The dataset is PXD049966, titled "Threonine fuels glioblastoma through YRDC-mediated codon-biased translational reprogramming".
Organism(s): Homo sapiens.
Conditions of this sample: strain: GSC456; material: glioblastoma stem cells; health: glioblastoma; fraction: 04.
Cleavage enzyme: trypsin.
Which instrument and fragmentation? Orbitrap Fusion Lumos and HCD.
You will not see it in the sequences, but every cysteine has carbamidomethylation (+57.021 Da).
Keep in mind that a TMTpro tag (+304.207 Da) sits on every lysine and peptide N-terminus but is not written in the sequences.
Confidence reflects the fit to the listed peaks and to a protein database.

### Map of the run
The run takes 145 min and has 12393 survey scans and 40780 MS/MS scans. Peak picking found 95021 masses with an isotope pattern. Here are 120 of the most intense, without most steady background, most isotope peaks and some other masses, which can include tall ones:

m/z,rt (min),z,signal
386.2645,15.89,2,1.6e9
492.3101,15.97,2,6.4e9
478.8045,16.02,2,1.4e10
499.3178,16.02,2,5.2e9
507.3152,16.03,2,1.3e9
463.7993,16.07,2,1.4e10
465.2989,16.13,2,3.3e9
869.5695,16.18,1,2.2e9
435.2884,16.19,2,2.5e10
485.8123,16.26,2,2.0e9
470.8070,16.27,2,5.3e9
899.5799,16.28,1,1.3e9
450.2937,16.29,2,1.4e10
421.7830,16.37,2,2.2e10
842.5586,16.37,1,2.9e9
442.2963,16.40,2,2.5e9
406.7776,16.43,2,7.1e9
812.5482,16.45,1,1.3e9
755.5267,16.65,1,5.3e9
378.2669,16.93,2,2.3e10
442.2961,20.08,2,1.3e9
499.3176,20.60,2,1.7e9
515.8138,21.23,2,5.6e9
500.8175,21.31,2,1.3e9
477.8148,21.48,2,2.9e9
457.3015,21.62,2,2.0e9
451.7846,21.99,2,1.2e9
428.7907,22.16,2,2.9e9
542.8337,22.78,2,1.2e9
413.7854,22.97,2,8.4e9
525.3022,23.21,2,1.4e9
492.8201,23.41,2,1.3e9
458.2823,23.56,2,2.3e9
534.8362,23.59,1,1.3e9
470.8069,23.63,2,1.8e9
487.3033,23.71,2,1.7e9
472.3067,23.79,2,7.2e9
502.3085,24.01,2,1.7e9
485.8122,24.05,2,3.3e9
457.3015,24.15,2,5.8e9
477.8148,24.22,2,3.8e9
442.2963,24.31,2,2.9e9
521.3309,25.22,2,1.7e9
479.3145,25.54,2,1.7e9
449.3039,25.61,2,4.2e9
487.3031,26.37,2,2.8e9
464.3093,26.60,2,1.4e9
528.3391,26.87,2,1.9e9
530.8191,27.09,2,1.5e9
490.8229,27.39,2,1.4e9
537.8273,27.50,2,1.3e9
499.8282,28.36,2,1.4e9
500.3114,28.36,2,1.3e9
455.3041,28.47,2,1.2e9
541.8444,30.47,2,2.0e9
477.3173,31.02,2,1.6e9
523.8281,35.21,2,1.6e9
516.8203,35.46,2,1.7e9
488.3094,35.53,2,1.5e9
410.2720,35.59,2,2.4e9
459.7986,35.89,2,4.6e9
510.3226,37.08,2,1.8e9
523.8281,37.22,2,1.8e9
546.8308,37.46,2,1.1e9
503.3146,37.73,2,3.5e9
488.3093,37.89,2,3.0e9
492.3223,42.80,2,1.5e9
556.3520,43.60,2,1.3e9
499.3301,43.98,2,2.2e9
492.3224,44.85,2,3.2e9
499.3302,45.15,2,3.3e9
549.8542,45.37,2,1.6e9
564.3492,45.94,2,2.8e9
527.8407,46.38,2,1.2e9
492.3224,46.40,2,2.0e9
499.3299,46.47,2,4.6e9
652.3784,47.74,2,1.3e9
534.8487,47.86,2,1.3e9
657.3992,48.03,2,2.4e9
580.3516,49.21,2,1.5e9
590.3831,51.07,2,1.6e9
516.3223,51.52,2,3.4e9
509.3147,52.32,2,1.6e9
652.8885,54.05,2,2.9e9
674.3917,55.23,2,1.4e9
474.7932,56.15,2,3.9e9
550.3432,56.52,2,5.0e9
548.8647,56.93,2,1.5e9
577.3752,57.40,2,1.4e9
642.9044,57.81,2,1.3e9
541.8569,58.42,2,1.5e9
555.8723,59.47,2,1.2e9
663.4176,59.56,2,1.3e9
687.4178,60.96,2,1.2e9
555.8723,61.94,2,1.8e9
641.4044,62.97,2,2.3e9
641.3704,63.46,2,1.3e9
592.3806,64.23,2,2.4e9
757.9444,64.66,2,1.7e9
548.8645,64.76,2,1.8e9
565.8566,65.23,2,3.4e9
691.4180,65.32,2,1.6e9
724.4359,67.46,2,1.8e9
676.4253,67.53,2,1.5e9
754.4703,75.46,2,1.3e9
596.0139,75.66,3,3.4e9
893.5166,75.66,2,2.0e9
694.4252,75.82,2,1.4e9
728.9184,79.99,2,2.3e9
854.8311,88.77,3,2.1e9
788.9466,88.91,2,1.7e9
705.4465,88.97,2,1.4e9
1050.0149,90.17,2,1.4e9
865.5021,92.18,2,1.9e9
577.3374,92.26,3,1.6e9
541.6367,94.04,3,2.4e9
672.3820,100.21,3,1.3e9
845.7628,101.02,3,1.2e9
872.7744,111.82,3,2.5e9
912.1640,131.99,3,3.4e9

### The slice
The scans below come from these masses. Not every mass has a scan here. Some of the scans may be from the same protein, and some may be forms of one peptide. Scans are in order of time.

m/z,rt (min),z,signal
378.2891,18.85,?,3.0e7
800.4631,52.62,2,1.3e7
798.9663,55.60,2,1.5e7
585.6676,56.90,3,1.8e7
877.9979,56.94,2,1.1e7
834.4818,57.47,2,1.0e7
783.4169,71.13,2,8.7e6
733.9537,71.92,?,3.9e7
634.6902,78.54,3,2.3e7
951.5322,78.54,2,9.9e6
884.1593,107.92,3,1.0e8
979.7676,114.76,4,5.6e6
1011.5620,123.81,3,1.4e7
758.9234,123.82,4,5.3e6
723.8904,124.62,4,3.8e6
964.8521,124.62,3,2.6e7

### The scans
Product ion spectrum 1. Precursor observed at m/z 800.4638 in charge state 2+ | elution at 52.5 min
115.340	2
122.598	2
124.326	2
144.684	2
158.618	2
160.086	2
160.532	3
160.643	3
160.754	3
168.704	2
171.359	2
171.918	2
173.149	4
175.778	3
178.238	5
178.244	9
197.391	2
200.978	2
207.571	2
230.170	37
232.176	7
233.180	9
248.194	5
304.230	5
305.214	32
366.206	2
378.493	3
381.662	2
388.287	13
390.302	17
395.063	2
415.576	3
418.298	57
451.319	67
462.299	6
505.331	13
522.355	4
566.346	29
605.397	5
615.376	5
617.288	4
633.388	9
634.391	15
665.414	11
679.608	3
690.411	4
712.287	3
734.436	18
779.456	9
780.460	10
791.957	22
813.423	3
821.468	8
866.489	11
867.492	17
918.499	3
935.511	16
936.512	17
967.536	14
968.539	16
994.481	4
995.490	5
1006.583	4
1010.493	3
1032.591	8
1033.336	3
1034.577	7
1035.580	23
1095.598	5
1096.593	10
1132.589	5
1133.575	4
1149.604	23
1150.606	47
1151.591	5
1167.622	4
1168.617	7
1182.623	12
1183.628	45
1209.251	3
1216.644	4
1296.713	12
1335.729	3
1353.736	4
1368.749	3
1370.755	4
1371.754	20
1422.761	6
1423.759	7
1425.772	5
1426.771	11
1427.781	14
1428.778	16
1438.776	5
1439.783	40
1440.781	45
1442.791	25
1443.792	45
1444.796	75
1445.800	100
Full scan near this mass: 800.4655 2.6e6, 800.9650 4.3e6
ID: LSQTSNVDK
Confidence: 0.99
Assignments: y1 at 451.319, y2 at 566.346, y3 at 665.414, y4 at 779.456, y5 at 866.489, y6 at 967.536, y7 at 1095.598, y8 at 1182.623, b1 at 418.298, b2 at 505.331, b3 at 633.388, b4 at 734.436, b5 at 821.468, b6 at 935.511, b7 at 1034.577, b8 at 1149.604, b3-18 at 615.376, a1 at 390.302, a3 at 605.397, a7 at 1006.583, whole tag at 305.214, b6 13C at 936.512, y6 13C at 968.539

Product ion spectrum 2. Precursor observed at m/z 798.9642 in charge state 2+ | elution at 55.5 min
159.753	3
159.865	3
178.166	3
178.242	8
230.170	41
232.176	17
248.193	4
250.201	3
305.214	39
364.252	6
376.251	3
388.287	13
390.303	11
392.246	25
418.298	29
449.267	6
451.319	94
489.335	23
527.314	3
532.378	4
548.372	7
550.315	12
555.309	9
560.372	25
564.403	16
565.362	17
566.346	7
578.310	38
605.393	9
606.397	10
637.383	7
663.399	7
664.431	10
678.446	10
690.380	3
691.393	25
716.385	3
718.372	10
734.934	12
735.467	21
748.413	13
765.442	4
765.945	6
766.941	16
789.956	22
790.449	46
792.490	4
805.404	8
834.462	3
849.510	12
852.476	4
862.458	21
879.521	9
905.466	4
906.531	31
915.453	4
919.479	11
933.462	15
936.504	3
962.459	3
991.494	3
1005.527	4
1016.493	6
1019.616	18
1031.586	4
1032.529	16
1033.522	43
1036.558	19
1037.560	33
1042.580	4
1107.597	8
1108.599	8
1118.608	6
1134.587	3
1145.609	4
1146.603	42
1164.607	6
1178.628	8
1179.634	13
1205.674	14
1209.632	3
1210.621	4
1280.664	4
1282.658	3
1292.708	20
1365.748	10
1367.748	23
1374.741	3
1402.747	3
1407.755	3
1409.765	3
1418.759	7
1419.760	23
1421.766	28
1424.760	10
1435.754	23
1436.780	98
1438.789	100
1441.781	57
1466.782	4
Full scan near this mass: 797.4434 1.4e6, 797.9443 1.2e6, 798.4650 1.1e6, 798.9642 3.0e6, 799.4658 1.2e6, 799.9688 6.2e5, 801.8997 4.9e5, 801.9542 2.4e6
ID: SGELGNGNIK
Confidence: 0.99
Assignments: y1 at 451.319, y2 at 564.403, y3 at 678.446, y4 at 735.467, y5 at 849.510, y6 at 906.531, y7 at 1019.616, y9 at 1205.674, b1 at 392.246, b2 at 449.267, b3 at 578.310, b4 at 691.393, b5 at 748.413, b6 at 862.458, b7 at 919.479, b8 at 1033.522, b9 at 1146.603, b8-17 at 1016.493, a1 at 364.252, a3 at 550.315, a4 at 663.399, a6 at 834.462, a8 at 1005.527, a9 at 1118.608, precursor-18(2+) at 789.956, precursor-17(2+) at 790.449, whole tag at 305.214

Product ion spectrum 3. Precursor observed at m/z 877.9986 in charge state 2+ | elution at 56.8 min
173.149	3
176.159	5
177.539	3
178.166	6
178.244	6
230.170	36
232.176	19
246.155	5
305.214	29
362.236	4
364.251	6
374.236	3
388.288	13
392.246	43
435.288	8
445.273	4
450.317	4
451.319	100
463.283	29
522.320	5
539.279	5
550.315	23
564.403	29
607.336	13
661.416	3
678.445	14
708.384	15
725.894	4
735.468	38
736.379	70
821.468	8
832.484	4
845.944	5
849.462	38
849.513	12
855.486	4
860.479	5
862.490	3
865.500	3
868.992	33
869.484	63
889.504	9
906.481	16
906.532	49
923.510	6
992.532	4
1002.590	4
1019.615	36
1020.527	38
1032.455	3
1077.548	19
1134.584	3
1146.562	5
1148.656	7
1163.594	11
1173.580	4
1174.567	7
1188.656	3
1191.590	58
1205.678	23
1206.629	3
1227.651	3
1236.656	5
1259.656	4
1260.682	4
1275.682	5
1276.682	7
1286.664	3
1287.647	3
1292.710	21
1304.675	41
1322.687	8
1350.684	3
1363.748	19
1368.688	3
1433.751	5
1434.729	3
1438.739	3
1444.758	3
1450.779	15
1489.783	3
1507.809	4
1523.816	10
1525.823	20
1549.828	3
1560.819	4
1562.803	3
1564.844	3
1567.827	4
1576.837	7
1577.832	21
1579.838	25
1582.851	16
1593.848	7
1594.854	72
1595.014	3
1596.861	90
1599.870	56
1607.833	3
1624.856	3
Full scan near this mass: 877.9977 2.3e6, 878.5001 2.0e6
Compared with scan 2, the neutral mass is about 158.07 Da heavier. The peaks in common include scan 2's y1, y2, y3, y4, y5, y6, y7 and y9. Moved by the same mass: scan 2's b2 to 607.336 (b4 here), b3 to 736.379 (b5 here), b4 to 849.462 (b6 here), b5 to 906.481 (b7 here), b6 to 1020.527 (b8 here).
ID: SASGELGNGNIK
Confidence: 0.99
Assignments: y1 at 451.319, y2 at 564.403, y3 at 678.445, y4 at 735.468, y5 at 849.513, y6 at 906.532, y7 at 1019.615, y8 at 1148.656, y9 at 1205.678, y10 at 1292.710, y11 at 1363.748, b1 at 392.246, b2 at 463.283, b3 at 550.315, b4 at 607.336, b5 at 736.379, b6 at 849.462, b7 at 906.481, b8 at 1020.527, b9 at 1077.548, b10 at 1191.590, b11 at 1304.675, y3-17 at 661.416, y5-17 at 832.484, y6-17 at 889.504, y7-17 at 1002.590, y9-17 at 1188.656, y10-17 at 1275.682, b2-18 at 445.273, b10-18 at 1173.580, b10-17 at 1174.567, b11-18 at 1286.664, b11-17 at 1287.647, a1 at 364.251, a2 at 435.288, a3 at 522.320, a5 at 708.384, a6 at 821.468, a8 at 992.532, a10 at 1163.594, a11 at 1276.682, precursor-18(2+) at 868.992, precursor-17(2+) at 869.484, whole tag at 305.214

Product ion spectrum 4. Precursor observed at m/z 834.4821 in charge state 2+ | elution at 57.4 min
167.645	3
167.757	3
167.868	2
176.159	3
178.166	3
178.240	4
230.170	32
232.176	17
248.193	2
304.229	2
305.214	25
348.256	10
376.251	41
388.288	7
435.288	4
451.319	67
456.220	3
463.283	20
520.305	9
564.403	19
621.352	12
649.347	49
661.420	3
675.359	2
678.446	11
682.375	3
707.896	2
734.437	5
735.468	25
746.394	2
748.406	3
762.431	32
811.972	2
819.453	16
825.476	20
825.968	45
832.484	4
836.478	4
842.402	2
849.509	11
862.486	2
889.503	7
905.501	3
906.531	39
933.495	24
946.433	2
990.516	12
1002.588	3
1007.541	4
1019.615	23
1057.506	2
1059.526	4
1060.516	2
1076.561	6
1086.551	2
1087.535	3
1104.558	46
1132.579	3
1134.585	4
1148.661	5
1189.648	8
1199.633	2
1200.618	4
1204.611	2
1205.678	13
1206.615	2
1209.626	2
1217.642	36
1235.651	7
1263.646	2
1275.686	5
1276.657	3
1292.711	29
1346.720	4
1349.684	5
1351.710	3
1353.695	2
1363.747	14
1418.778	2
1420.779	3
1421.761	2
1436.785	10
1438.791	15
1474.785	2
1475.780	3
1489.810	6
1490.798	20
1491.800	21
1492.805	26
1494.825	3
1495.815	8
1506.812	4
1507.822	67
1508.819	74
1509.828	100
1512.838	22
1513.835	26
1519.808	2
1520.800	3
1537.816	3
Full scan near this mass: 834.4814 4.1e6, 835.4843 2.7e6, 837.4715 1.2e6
Relative to scan 2, the neutral mass is about 71.04 Da heavier. Shared peaks include scan 2's y1, y2, y3, y4, y5, y6, y7 and y9. Moved by the same mass: scan 2's b1 to 463.283 (b2 here), b2 to 520.305 (b3 here), b3 to 649.347 (b4 here), b4 to 762.431 (b5 here), b5 to 819.453 (b6 here).
ID: ASGELGNGNIK
Confidence: 0.99
Assignments: y1 at 451.319, y2 at 564.403, y3 at 678.446, y4 at 735.468, y5 at 849.509, y6 at 906.531, y7 at 1019.615, y8 at 1148.661, y9 at 1205.678, y10 at 1292.711, b1 at 376.251, b2 at 463.283, b3 at 520.305, b4 at 649.347, b5 at 762.431, b6 at 819.453, b7 at 933.495, b8 at 990.516, b9 at 1104.558, b10 at 1217.642, y3-17 at 661.420, y5-17 at 832.484, y6-17 at 889.503, y7-17 at 1002.588, y10-17 at 1275.686, b9-18 at 1086.551, b9-17 at 1087.535, b10-18 at 1199.633, b10-17 at 1200.618, a1 at 348.256, a2 at 435.288, a4 at 621.352, a5 at 734.437, a7 at 905.501, a9 at 1076.561, a10 at 1189.648, precursor-18(2+) at 825.476, precursor-17(2+) at 825.968, whole tag at 305.214

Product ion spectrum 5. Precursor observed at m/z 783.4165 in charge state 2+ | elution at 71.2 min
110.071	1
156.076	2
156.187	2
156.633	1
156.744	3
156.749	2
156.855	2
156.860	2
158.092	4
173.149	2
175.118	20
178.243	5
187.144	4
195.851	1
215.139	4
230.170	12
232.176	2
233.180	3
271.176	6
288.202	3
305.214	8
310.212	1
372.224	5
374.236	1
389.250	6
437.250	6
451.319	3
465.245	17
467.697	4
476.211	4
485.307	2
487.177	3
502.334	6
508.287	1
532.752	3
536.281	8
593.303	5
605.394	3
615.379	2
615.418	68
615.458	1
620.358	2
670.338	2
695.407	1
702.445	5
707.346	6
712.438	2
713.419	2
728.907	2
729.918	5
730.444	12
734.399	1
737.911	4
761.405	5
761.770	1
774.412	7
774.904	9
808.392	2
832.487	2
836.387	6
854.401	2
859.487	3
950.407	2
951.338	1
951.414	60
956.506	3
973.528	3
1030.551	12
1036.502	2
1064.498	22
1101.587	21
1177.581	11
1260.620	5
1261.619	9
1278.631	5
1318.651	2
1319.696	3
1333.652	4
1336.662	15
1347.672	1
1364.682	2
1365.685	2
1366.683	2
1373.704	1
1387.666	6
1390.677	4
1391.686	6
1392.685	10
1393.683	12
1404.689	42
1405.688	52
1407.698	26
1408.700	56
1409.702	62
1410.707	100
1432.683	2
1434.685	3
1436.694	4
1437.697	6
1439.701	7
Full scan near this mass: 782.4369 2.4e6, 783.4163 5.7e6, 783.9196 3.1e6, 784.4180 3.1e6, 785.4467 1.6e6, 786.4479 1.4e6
ID: CAGNEDIITLR
Confidence: 0.99
Assignments: y1 at 175.118, y2 at 288.202, y3 at 389.250, y4 at 502.334, y5 at 615.418, y6 at 730.444, y7 at 859.487, y8 at 973.528, y9 at 1030.551, y10 at 1101.587, b1 at 465.245, b2 at 536.281, b3 at 593.303, b4 at 707.346, b5 at 836.387, b6 at 951.414, b7 at 1064.498, b8 at 1177.581, b9 at 1278.631, y1-17 at 158.092, y2-17 at 271.176, y3-17 at 372.224, y4-17 at 485.307, y6-18 at 712.438, y6-17 at 713.419, y8-17 at 956.506, b9-18 at 1260.620, b10-18 at 1373.704, a1 at 437.250, a2 at 508.287, a5 at 808.392, a7 at 1036.502, precursor-18(2+) at 774.412, precursor-17(2+) at 774.904, whole tag at 305.214

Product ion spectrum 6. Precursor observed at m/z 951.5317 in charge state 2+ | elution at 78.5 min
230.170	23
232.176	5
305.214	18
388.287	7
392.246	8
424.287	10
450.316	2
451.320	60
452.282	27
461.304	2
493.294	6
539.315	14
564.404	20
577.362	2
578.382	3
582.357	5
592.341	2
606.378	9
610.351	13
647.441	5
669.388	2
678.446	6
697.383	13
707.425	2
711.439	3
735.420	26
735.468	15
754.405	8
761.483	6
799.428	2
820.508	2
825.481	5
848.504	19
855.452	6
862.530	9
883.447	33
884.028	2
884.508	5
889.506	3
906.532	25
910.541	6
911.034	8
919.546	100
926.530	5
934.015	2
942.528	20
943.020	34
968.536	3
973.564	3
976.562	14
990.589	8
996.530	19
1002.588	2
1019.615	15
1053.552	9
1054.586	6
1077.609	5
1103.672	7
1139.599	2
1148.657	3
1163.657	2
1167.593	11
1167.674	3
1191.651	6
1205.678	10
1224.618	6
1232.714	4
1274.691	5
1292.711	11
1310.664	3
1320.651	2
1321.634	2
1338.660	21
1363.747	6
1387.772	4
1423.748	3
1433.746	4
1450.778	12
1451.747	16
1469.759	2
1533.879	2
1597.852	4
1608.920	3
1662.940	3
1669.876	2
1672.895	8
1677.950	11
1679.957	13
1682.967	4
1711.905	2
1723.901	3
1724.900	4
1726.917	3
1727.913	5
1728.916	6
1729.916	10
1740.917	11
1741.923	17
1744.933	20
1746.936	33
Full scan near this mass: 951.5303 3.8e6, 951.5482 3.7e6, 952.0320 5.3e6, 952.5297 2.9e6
Against scan 3, the neutral mass is about 147.07 Da heavier. Recurring here: scan 3's y3, y4, y6, y7, y8, y9, y10 and y11. Moved by the same mass: that scan's b1 to 539.315 (b2 here), b2 to 610.351 (b3 here), b3 to 697.383 (b4 here), b4 to 754.405 (b5 here), b5 to 883.447 (b6 here).
ID: FSASGELGNGNIK
Confidence: 0.99
Assignments: y1 at 451.320, y2 at 564.404, y3 at 678.446, y4 at 735.468, y6 at 906.532, y7 at 1019.615, y8 at 1148.657, y9 at 1205.678, y10 at 1292.711, y11 at 1363.747, y12 at 1450.778, b1 at 452.282, b2 at 539.315, b3 at 610.351, b4 at 697.383, b5 at 754.405, b6 at 883.447, b7 at 996.530, b8 at 1053.552, b9 at 1167.593, b10 at 1224.618, b11 at 1338.660, b12 at 1451.747, y6-17 at 889.506, y7-17 at 1002.588, y10-18 at 1274.691, b3-18 at 592.341, b11-18 at 1320.651, b11-17 at 1321.634, b12-18 at 1433.746, a1 at 424.287, a3 at 582.357, a4 at 669.388, a6 at 855.452, a7 at 968.536, a9 at 1139.599, a11 at 1310.664, a12 at 1423.748, precursor-18(2+) at 942.528, precursor-17(2+) at 943.020, whole tag at 305.214

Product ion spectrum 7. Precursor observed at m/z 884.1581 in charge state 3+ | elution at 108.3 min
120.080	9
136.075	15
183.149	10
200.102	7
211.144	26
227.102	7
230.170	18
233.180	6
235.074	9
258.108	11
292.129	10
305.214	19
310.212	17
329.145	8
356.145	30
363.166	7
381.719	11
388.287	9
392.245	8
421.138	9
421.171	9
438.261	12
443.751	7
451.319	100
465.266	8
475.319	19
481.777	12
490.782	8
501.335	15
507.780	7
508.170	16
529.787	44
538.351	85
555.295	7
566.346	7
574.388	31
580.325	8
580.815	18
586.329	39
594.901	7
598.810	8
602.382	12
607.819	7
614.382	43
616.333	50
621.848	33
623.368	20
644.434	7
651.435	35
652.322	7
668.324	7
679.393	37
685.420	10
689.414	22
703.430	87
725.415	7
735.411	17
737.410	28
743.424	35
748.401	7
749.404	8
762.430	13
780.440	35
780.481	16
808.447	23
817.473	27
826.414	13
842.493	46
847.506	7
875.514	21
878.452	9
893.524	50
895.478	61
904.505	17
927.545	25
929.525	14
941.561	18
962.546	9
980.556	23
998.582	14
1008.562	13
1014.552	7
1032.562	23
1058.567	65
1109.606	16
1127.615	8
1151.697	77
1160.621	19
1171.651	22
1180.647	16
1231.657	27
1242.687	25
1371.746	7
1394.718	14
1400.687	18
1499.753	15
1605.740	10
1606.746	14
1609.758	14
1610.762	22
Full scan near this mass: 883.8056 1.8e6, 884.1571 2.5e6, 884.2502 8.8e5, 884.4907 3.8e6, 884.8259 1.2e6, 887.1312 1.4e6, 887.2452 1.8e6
ID: SSTVTLSM[Oxidation]SADVPLVVEYK
Confidence: 0.99
Assignments: y1 at 451.319, y2 at 614.382, y3 at 743.424, y4 at 842.493, y5 at 941.561, y7 at 1151.697, y11(2+) at 762.430, b1 at 392.245, b3 at 580.325, b4 at 679.393, b5 at 780.440, b6 at 893.524, b7 at 980.556, b11 at 1400.687, b12 at 1499.753, y3-18 at 725.415, b6-18 at 875.514, b7-18 at 962.546, int(VPL) at 310.212, int(M[Oxidation]SAD) at 421.138, immonium Y at 136.075, whole tag at 305.214
Further peaks fit a co-eluting peptide: PVTTPEEIAQVATISANGDK (3+), giving b2 at 501.335, y2 at 566.346, b3 at 602.382, y3 at 623.368, b4 at 703.430, y4 at 737.410, y5 at 808.447, y6 at 895.478, b6 at 929.525, y7 at 1008.562, b7 at 1058.567, y8 at 1109.606, b8 at 1171.651, y9 at 1180.647, b9 at 1242.687

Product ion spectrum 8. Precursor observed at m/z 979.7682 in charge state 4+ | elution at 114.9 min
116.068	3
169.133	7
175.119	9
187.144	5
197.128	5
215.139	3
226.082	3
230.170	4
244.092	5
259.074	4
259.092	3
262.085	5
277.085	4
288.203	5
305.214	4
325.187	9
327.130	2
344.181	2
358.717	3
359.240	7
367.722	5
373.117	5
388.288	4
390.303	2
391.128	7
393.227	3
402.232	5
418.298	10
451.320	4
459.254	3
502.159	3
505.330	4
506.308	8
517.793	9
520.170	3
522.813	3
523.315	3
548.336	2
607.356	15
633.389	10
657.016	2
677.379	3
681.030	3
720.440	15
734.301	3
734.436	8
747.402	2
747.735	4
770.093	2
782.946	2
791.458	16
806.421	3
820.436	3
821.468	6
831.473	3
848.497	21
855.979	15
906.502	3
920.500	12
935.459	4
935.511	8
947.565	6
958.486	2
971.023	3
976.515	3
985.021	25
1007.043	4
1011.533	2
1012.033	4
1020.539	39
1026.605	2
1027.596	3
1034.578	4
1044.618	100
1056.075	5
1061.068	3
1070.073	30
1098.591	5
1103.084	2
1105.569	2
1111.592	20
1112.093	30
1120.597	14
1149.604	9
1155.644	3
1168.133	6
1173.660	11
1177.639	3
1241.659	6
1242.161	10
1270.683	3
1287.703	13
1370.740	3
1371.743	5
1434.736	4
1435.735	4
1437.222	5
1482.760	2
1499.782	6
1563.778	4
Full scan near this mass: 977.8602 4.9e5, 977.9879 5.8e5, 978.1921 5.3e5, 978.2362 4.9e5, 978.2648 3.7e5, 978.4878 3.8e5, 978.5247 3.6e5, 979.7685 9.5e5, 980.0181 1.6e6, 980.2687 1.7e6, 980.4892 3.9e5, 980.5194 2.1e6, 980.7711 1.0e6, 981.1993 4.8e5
Compared with scan 1, this peptide measures about 2316.13 Da heavier. Recurring here: scan 1's b1, b2, b3, b4, b5, b6, b7 and b8.
ID: LSQTSNVDKEEEAVTIEM[Oxidation]NEPVQLTFALR
Confidence: 0.99
Assignments: y1 at 175.119, y2 at 288.203, y3 at 359.240, y4 at 506.308, y5 at 607.356, y6 at 720.440, y7 at 848.497, y8 at 947.565, y9 at 1044.618, y9(2+) at 522.813, y10 at 1173.660, y11 at 1287.703, y12 at 1434.736, y13 at 1563.778, b1 at 418.298, b2 at 505.330, b3 at 633.389, b4 at 734.436, b5 at 821.468, b6 at 935.511, b7 at 1034.578, b8 at 1149.604, b9(2+) at 791.458, b10(2+) at 855.979, b11(2+) at 920.500, b12(2+) at 985.021, b13(2+) at 1020.539, b14(2+) at 1070.073, b15(2+) at 1120.597, b17(2+) at 1241.659, y7-17 at 831.473, y9-18 at 1026.605, y9-17 at 1027.596, y10-18 at 1155.644, y11-17 at 1270.683, y12-64 at 1370.740, y13-64 at 1499.782, y23-17(2+) at 1482.760, b9-17(2+) at 782.946, b12-17(2+) at 976.515, b13-18(2+) at 1011.533, b13-17(2+) at 1012.033, b14-18(2+) at 1061.068, b15-18(2+) at 1111.592, b15-17(2+) at 1112.093, b16-18(2+) at 1168.133, a1 at 390.303, int(PV-28) at 169.133, int(TI-28) at 187.144, int(PV) at 197.128, int(TI) at 215.139, int(NE-18) at 226.082, int(NE) at 244.092, int(EM[Oxidation]-18) at 259.074, int(EE) at 259.092, int(M[Oxidation]N) at 262.085, int(EM[Oxidation]) at 277.085, int(PVQ) at 325.187, int(TIE) at 344.181, int(EM[Oxidation]N-18) at 373.117, int(EM[Oxidation]N) at 391.128, int(EM[Oxidation]NE) at 520.170, int(DK) at 548.336, int(DKE) at 677.379, int(DKEE) at 806.421, int(KEEE) at 820.436, whole tag at 305.214, y9(2+) 13C at 523.315, b17(2+) 13C at 1242.161, y12-64 13C at 1371.743, y12 13C at 1435.735

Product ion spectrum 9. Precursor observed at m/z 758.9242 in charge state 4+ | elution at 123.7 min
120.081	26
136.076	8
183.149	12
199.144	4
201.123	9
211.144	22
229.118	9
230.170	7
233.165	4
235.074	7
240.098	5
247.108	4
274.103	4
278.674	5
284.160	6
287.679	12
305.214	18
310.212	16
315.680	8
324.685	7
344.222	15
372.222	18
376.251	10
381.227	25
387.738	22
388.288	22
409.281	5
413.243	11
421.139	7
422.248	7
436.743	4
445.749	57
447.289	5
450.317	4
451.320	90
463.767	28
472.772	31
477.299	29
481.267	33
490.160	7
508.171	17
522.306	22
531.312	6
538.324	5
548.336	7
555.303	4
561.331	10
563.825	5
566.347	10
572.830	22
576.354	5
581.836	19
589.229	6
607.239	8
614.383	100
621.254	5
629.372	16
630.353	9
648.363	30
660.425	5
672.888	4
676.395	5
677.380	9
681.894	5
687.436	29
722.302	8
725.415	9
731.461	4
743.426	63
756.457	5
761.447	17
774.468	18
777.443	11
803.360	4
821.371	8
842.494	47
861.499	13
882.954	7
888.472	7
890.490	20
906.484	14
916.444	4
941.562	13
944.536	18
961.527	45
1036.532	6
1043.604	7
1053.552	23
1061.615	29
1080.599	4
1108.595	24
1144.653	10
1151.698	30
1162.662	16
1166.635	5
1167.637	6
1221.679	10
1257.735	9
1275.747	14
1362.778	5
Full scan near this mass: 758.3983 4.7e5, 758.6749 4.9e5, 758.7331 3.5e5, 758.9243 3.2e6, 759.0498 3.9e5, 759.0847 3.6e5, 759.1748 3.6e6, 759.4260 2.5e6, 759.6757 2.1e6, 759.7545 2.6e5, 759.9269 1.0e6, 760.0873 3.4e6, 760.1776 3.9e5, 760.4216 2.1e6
Relative to scan 7, this peptide measures about 382.22 Da heavier. The peaks in common include scan 7's y1, y2, y3, y4, y5 and y7. Moved by the same mass: scan 7's b1 to 774.468 (b5 here), b4 to 1061.615 (b8 here), b5 to 1162.662 (b9 here), b6 to 1275.747 (b10 here), b7 to 1362.778 (b11 here).
ID: ATPLSSTVTLSM[Oxidation]SADVPLVVEYK
Confidence: 0.99
Assignments: y1 at 451.320, y2 at 614.383, y3 at 743.426, y4 at 842.494, y5 at 941.562, y7 at 1151.698, y7(2+) at 576.354, b1 at 376.251, b2 at 477.299, b4 at 687.436, b5 at 774.468, b6 at 861.499, b8 at 1061.615, b9 at 1162.662, b10 at 1275.747, b11 at 1362.778, y3-18 at 725.415, b5-18 at 756.457, b7-18 at 944.536, b8-18 at 1043.604, b9-18 at 1144.653, b10-18 at 1257.735, int(SAD) at 274.103, int(VPL) at 310.212, int(VPLV) at 409.281, int(M[Oxidation]SAD) at 421.139, int(PLVVE) at 538.324, immonium Y at 136.076, whole tag at 305.214

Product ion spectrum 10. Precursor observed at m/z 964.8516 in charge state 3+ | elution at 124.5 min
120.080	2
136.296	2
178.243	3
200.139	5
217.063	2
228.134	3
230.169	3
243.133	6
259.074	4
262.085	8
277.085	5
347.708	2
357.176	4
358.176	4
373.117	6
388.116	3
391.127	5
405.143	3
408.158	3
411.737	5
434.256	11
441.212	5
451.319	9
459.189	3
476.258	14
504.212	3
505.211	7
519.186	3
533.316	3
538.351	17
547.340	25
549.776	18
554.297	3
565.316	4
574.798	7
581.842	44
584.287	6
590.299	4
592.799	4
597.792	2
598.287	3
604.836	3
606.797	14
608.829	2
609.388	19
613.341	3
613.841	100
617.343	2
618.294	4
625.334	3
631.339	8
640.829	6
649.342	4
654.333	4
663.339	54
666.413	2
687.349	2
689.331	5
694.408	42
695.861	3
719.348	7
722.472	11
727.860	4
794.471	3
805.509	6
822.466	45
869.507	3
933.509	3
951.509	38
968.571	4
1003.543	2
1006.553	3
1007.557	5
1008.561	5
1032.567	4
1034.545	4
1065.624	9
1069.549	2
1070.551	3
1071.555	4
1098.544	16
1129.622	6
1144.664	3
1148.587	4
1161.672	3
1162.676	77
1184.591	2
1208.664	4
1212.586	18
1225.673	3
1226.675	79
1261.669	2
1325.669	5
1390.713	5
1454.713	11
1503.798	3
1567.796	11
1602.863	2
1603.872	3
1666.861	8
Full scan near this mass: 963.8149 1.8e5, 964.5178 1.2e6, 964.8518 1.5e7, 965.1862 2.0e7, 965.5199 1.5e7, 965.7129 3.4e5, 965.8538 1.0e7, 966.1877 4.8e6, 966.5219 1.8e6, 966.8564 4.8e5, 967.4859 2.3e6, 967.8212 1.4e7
ID: ELFQEM[Oxidation]NIELVPPYM[Oxidation]IASK
Confidence: 0.99
Assignments: y1 at 451.319, y2 at 538.351, y3 at 609.388, y4 at 722.472, y5 at 869.507, y6 at 1032.567, y7 at 1129.622, y7(2+) at 565.316, y8 at 1226.675, y8(2+) at 613.841, b1 at 434.256, b2 at 547.340, b3 at 694.408, b4 at 822.466, b5 at 951.509, b6 at 1098.544, b7 at 1212.586, b8 at 1325.669, b9 at 1454.713, b10 at 1567.796, b11 at 1666.861, y5-64 at 805.509, y6-64 at 968.571, y7-64 at 1065.624, y7-64(2+) at 533.316, y8-64 at 1162.676, y8-18 at 1208.664, y8-64(2+) at 581.842, y8-18(2+) at 604.836, b6-64 at 1034.545, b7-64 at 1148.587, b8-64 at 1261.669, b9-64 at 1390.713, b10-64 at 1503.798, b11-64 at 1602.863, a3 at 666.413, a4 at 794.471, a6 at 1070.551, a7 at 1184.591, int(NI-28) at 200.139, int(NI) at 228.134, int(IE) at 243.133, int(EM[Oxidation]-18) at 259.074, int(M[Oxidation]N) at 262.085, int(EM[Oxidation]) at 277.085, int(NIE) at 357.176, int(PPY) at 358.176, int(EM[Oxidation]N-18) at 373.117, int(EM[Oxidation]N) at 391.127, int(QEM[Oxidation]) at 405.143, int(PYM[Oxidation]) at 408.158, int(EM[Oxidation]NI) at 504.212, int(PPYM[Oxidation]) at 505.211, int(QEM[Oxidation]N) at 519.186, int(PPYM[Oxidation]I) at 618.294, int(PPYM[Oxidation]IA) at 689.331, immonium F at 120.080, a6 13C at 1071.555, b11-64 13C at 1603.872

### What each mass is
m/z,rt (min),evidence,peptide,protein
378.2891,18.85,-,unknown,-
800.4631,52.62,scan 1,LSQTSNVDK,PCNA
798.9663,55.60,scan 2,SGELGNGNIK,PCNA
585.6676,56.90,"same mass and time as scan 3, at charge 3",SASGELGNGNIK,PCNA
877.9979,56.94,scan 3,SASGELGNGNIK,PCNA
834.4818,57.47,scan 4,ASGELGNGNIK,PCNA
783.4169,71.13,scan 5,CAGNEDIITLR,PCNA
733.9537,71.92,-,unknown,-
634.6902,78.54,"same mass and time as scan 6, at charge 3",FSASGELGNGNIK,PCNA
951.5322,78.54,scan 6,FSASGELGNGNIK,PCNA
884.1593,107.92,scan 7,SSTVTLSM[Oxidation]SADVPLVVEYK,PCNA
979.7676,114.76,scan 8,LSQTSNVDKEEEAVTIEM[Oxidation]NEPVQLTFALR,PCNA
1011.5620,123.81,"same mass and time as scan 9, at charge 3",ATPLSSTVTLSM[Oxidation]SADVPLVVEYK,PCNA
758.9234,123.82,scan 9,ATPLSSTVTLSM[Oxidation]SADVPLVVEYK,PCNA
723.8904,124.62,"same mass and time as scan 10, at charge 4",ELFQEM[Oxidation]NIELVPPYM[Oxidation]IASK,ACTL6A
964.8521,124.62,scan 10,ELFQEM[Oxidation]NIELVPPYM[Oxidation]IASK,ACTL6A

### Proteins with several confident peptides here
- Scans 1, 2, 3, 4, 5, 6, 7, 8 and 9: 9 peptides of Proliferating cell nuclear antigen (PCNA, P12004). These scans cover residues 81-91, 169-210 and 218-240 of its 261 residues.